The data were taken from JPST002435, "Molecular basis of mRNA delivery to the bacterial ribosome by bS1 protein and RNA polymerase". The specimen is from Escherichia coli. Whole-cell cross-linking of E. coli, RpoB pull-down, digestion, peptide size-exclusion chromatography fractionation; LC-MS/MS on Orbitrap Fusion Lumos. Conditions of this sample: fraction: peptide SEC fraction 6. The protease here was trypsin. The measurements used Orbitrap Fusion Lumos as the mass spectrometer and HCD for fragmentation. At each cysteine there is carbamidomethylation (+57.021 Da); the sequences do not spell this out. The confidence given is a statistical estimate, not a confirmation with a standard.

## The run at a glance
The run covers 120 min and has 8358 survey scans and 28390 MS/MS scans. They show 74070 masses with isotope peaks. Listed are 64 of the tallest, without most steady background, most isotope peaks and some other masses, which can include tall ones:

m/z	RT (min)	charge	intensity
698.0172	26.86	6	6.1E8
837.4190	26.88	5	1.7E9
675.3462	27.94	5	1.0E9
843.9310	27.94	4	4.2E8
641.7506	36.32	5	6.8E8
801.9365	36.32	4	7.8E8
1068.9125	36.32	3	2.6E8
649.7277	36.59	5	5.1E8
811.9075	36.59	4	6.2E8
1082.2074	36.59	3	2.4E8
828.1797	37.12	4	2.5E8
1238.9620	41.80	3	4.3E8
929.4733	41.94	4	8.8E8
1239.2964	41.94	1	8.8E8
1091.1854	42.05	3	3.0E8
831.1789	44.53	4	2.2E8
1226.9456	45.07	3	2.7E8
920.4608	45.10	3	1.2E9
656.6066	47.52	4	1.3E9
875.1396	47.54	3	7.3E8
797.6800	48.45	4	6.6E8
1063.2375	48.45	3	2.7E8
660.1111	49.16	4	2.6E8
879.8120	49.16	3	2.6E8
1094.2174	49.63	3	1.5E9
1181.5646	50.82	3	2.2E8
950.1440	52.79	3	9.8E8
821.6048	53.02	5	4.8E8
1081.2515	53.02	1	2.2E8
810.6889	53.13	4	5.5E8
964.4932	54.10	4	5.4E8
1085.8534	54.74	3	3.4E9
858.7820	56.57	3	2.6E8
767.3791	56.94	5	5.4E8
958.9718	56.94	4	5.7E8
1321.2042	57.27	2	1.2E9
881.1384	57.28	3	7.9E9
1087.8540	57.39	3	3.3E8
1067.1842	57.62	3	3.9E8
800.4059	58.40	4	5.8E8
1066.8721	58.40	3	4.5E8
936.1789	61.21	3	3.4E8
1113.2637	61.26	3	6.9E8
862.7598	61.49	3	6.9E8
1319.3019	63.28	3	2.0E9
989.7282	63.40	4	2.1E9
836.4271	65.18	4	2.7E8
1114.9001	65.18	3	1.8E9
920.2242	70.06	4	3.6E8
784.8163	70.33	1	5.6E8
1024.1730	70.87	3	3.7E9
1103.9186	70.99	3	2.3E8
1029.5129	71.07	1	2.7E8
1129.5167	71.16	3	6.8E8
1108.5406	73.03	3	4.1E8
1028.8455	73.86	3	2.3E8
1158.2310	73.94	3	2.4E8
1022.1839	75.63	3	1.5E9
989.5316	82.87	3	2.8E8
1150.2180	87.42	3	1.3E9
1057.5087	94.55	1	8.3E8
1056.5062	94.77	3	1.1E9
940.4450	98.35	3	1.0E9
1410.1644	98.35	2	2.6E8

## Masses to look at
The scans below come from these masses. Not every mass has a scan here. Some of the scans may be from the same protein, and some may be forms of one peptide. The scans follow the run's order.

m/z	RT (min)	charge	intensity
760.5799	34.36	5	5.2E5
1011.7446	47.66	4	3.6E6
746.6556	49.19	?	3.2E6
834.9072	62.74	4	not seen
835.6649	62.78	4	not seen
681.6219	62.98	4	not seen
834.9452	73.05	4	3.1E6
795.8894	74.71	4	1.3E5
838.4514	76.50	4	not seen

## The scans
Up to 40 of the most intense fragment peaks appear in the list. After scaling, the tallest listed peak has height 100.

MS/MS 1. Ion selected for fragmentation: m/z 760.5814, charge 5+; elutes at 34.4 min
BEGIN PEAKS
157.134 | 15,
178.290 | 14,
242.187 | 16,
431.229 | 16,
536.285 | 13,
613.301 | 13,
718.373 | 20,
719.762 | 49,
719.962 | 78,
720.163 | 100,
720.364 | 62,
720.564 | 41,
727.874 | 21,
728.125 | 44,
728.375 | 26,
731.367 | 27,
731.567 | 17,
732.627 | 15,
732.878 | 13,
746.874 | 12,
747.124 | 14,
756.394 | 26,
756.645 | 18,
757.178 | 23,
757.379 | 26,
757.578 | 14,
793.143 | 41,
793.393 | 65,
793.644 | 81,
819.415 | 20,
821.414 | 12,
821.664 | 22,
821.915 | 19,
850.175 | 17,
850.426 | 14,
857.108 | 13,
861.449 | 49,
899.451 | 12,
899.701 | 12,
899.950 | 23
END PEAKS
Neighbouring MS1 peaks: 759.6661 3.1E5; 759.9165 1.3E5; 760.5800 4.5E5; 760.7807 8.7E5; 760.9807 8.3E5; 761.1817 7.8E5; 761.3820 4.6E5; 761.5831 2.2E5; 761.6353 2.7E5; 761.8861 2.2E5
Marked peaks: 536.285 y4, 861.449 y7, 431.229 y7++, 899.451 y26+++, 719.762 y34^5, 613.301 b6-NH3, 757.178 parent-NH3^5, 719.962 y34^5 isotope, 720.163 y34^5 2nd isotope, 720.364 y34^5 3rd isotope, 757.379 parent-NH3^5 isotope, 757.578 parent-NH3^5 2nd isotope
Peptide: FGPTNIWDTAAGHAVAAAAGAHVHDWQGKPLDYTPR
Confidence in the match: 60%
Close rivals: another sequence or form - 40%

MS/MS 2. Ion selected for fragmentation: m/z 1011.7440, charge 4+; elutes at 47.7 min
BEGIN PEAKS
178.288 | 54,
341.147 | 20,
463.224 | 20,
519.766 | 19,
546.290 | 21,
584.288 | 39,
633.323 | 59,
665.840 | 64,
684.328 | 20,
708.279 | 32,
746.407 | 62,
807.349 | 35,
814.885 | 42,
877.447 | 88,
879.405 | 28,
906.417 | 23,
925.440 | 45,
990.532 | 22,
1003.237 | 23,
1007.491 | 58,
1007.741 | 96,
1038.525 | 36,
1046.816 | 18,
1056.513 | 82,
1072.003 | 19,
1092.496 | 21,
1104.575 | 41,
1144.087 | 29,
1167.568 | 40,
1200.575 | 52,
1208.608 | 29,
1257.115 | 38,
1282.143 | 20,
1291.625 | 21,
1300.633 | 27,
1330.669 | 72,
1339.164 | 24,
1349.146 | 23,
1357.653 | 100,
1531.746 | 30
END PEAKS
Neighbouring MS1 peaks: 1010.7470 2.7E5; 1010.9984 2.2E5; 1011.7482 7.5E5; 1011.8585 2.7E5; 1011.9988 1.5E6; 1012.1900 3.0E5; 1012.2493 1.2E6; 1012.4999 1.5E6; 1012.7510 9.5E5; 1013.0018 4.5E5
Marked peaks: 546.290 y4, 633.323 y5, 746.407 y6, 877.447 y7, 990.532 y8, 1104.575 y9, 1330.669 y11, 665.840 y11++, 1531.746 y13, 1144.087 y21++, 1208.608 y22++, 1282.143 y23++, 1339.164 y24++, 925.440 b9, 463.224 b9++, 1038.525 b10, 519.766 b10++, 1167.568 b11, 584.288 b11++, 684.328 b13++, 814.885 b15++, 879.405 b16++, 1072.003 b21++, 1200.575 b23++, 1257.115 b24++, 1300.633 b25++, 1357.653 b26++, 1056.513 b30+++, 1291.625 b25-H2O++, 1349.146 b26-NH3++, 1007.491 parent-NH3++++, 341.147 int(NPE), 1007.741 parent-NH3++++ isotope
Peptide: RPPSSDVDAIEAENFESGGALKEISNPENLMLSEELR
Confidence in the match: 95%

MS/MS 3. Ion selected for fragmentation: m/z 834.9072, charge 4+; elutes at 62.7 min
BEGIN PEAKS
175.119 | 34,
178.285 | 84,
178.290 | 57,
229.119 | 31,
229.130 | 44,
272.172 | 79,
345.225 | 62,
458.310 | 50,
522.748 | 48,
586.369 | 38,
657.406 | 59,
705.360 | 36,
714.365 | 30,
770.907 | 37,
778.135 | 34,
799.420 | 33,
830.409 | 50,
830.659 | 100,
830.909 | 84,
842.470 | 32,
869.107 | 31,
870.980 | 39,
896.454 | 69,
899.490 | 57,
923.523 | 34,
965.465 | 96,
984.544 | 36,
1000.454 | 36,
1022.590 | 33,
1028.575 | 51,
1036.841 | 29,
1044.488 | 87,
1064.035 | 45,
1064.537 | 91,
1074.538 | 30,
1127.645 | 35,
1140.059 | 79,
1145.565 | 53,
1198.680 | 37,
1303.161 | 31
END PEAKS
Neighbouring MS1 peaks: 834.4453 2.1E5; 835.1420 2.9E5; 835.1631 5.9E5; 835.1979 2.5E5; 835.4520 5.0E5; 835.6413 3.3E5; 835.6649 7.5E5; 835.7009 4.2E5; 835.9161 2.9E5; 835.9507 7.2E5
Marked peaks: 175.119 y1, 896.454 y15++, 1074.538 y18++, 1140.059 y19++, 1303.161 y22++, 869.107 y22+++, 965.465 y24+++, 1036.841 y26+++, 229.119 b2, 830.409 parent-H2O++++, 830.659 parent-NH3++++, 830.909 parent-NH3++++ isotope
Peptide: LDTLCELNVMEQVYNLGHSTIMQSAWKR
Confidence in the match: 90%
Probably mixed in: AELDGKPVIVCSTGIGGPSTSIAVEELAQLGIR, 4+, precursor 835.20. Ions: 345.225 y3, 458.310 y4, 586.369 y5, 657.406 y6, 923.523 b9, 1022.590 b10, 1028.575 y9, 1127.645 y10, 1198.680 y11

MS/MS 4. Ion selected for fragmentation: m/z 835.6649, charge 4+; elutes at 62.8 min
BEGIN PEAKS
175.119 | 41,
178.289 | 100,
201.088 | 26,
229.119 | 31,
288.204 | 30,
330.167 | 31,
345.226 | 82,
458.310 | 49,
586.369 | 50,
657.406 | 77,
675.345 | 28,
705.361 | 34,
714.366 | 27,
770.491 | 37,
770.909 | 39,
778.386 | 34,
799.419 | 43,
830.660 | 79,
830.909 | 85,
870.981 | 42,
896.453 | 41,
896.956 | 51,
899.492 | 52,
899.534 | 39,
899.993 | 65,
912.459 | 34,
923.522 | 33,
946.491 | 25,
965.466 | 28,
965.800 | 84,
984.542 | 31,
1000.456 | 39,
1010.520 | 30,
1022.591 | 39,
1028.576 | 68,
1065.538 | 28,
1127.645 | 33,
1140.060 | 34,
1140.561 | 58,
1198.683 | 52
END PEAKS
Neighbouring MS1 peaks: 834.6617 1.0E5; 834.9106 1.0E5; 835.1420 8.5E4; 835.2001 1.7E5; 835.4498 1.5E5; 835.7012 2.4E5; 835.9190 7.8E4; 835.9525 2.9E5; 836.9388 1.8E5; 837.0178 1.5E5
Marked peaks: 175.119 y1, 896.453 y15++, 1140.060 y19++, 965.466 y24+++, 229.119 b2, 330.167 b3, 1065.538 y18-H2O++, 830.660 parent-NH3++++, 830.909 parent-NH3++++ isotope, 896.956 y15++ isotope, 965.800 y24+++ isotope, 1140.561 y19++ isotope
Peptide: LDTLCELNVMEQVYNLGHSTIMQSAWKR with an M+3 precursor
Confidence in the match: 55%
Close rivals: another sequence or form - 45%

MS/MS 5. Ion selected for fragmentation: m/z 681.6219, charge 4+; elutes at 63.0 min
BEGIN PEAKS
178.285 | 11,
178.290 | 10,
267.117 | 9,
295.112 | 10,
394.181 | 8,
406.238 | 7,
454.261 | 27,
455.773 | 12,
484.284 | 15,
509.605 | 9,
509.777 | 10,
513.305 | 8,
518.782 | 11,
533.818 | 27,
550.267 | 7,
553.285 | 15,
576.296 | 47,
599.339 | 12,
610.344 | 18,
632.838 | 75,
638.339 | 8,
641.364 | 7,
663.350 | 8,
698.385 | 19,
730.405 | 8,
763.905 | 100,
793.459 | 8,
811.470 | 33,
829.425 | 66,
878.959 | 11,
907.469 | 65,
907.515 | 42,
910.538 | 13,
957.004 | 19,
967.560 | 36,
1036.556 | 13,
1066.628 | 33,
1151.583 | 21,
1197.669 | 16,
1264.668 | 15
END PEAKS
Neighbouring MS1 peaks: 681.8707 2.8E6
Marked peaks: 610.344 y5, 907.515 y8, 454.261 y8++, 1036.556 y9, 518.782 y9++, 1151.583 y10, 576.296 y10++, 1264.668 y11, 632.838 y11++, 763.905 y13++, 509.605 y13+++, 829.425 y14++, 553.285 y14+++, 878.959 y15++, 907.469 y16++, 957.004 y17++, 638.339 y17+++, 513.305 b5, 641.364 b7, 698.385 b8, 811.470 b9, 910.538 b10, 967.560 b11, 1066.628 b12, 1197.669 b13, 509.777 y9-H2O++, 793.459 b9-H2O, 267.117 int(MY-CO), 295.112 int(MY), 394.181 int(VMY)
Peptide: LASQIGAGLVGVMYVLDEPSIGLHQR
Confidence in the match: 99%

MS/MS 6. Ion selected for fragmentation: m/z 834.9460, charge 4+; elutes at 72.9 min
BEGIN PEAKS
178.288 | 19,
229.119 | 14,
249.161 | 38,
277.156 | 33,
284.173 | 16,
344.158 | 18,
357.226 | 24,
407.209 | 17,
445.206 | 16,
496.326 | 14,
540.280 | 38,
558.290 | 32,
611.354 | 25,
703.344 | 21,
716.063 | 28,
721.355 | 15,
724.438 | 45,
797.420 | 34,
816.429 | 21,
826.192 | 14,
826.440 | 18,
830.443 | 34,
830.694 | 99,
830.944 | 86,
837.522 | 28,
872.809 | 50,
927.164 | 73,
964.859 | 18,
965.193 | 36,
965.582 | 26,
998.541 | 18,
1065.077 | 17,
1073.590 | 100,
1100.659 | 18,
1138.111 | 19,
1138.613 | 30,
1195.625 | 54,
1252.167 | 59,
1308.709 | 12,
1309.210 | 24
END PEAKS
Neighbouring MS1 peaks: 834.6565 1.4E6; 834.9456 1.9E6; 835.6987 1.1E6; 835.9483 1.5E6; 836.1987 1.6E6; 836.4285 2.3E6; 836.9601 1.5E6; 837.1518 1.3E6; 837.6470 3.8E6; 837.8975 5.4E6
Marked peaks: 284.173 y2, 496.326 y4, 611.354 y5, 724.438 y6, 837.522 y7, 965.582 y8, 1073.590 y19++, 716.063 y19+++, 1138.111 y20++, 1195.625 y21++, 797.420 y21+++, 1252.167 y22++, 1308.709 y23++, 872.809 y23+++, 927.164 y24+++, 964.859 y25+++, 998.541 y26+++, 344.158 b4, 445.206 b5, 558.290 b6, 721.355 b7, 1065.077 y19-NH3++, 540.280 b6-H2O, 703.344 b7-H2O, 816.429 b8-H2O, 830.443 parent-H2O++++, 830.694 parent-NH3++++, 229.119 int(LD), 249.161 int(LY-CO), 277.156 int(LY), 830.944 parent-NH3++++ isotope, 965.193 y25+++ isotope, 1138.613 y20++ isotope, 1309.210 y23++ isotope
Peptide: GTGQTLYILDEPTTGLHFADIQQLLDVLHK
Confidence in the match: 90%

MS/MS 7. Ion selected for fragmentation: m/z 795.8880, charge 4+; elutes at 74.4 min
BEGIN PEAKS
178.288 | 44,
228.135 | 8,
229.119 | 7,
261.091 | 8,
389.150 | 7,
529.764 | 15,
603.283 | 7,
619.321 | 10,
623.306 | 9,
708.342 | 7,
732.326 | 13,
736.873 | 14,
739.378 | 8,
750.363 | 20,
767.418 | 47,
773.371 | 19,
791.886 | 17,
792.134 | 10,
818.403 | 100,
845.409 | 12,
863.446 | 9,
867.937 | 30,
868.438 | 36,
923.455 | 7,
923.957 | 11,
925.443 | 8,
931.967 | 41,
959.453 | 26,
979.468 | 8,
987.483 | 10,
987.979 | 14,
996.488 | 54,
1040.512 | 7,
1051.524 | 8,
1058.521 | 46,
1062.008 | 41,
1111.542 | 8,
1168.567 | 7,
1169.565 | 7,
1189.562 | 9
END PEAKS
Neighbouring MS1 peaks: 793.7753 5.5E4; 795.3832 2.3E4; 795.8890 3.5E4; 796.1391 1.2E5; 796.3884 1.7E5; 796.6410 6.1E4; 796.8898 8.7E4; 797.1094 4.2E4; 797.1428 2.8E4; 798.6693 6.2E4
Against scan 3, the neutral mass is about 156.08 Da lighter. Shared peaks include that scan's b2. Shifted by that mass, divided by the ion's charge: that scan's y15++ to 818.403 (y14++ here), y18++ to 996.488 (y17++ here), y19++ to 1062.008 (y18++ here).
Marked peaks: 619.321 y5, 750.363 y6, 863.446 y7, 1051.524 y9, 623.306 y11++, 736.873 y13++, 818.403 y14++, 867.937 y15++, 931.967 y16++, 996.488 y17++, 1062.008 y18++, 708.342 y18+++, 1111.542 y19++, 1168.567 y20++, 229.119 b2, 603.283 b5, 732.326 b6, 845.409 b7, 959.453 b8, 1058.521 b9, 1189.562 b10, 923.455 y16-NH3++, 987.483 y17-H2O++, 987.979 y17-NH3++, 1040.512 b9-H2O, 228.135 int(LN), 261.091 int(ME), 389.150 int(MEQ), 868.438 y15++ isotope, 923.957 y16-NH3++ isotope
Peptide: LDTLCELNVMEQVYNLGHSTIMQSAWK
Confidence in the match: 99%

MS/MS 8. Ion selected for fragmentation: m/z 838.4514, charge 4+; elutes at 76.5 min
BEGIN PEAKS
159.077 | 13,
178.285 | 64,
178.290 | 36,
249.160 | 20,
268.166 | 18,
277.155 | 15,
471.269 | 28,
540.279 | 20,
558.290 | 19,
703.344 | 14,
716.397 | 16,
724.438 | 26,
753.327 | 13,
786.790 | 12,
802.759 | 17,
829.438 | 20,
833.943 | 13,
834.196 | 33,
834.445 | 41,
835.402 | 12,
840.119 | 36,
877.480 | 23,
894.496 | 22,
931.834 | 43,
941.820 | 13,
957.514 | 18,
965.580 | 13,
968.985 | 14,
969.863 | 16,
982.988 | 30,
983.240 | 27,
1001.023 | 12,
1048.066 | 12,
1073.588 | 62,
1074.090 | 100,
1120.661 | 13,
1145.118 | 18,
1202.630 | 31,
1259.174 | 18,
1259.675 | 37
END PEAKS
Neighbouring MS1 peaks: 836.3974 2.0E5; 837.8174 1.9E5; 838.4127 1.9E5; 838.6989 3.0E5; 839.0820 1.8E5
Marked peaks: 724.438 y6, 965.580 y8, 1073.588 y19++, 1145.118 y20++, 1202.630 y21++, 1259.174 y22++, 877.480 y23+++, 931.834 y24+++, 159.077 b2, 558.290 b6, 834.445 b8, 540.279 b6-H2O, 703.344 b7-H2O, 833.943 parent-H2O++++, 834.196 parent-NH3++++, 1074.090 y19++ isotope, 1259.675 y22++ isotope
Peptide: GTGQTLYILDE[+14.0157]PTTGLHFADIQQLLDVLHK
Confidence in the match: 35%
Close rivals: another sequence or form - 65%

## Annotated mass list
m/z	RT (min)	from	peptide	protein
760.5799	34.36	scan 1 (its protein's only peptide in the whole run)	FGPTNIWDTAAGHAVAAAAGAHVHDWQGKPLDYTPR (uncertain)	cysQ, if the peptide is right (rests on one peptide)
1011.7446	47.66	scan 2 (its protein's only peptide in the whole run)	RPPSSDVDAIEAENFESGGALKEISNPENLMLSEELR	rpoE (rests on one peptide)
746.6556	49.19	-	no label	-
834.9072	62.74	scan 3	LDTLCELNVMEQVYNLGHSTIMQSAWKR	can
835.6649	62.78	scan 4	LDTLCELNVMEQVYNLGHSTIMQSAWKR with an M+3 precursor (uncertain)	can, if the peptide is right
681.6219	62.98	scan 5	LASQIGAGLVGVMYVLDEPSIGLHQR	uvrA
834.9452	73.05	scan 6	GTGQTLYILDEPTTGLHFADIQQLLDVLHK	uvrA
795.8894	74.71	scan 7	LDTLCELNVMEQVYNLGHSTIMQSAWK	can
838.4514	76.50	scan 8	GTGQTLYILDE[+14.0157]PTTGLHFADIQQLLDVLHK (only a guess)	uvrA, if the peptide is right

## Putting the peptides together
- Scans 3 and 7: 2 peptides of Carbonic anhydrase 2 (can, P61517). These scans cover residues 143-170 of its 220 residues. Scan 4 may belong here too.
- Scans 5 and 6: 2 peptides of UvrABC system protein A (uvrA, Q8X5U9). These scans cover residues 497-522 and 848-877 of its 940 residues. Scan 8 may belong here too.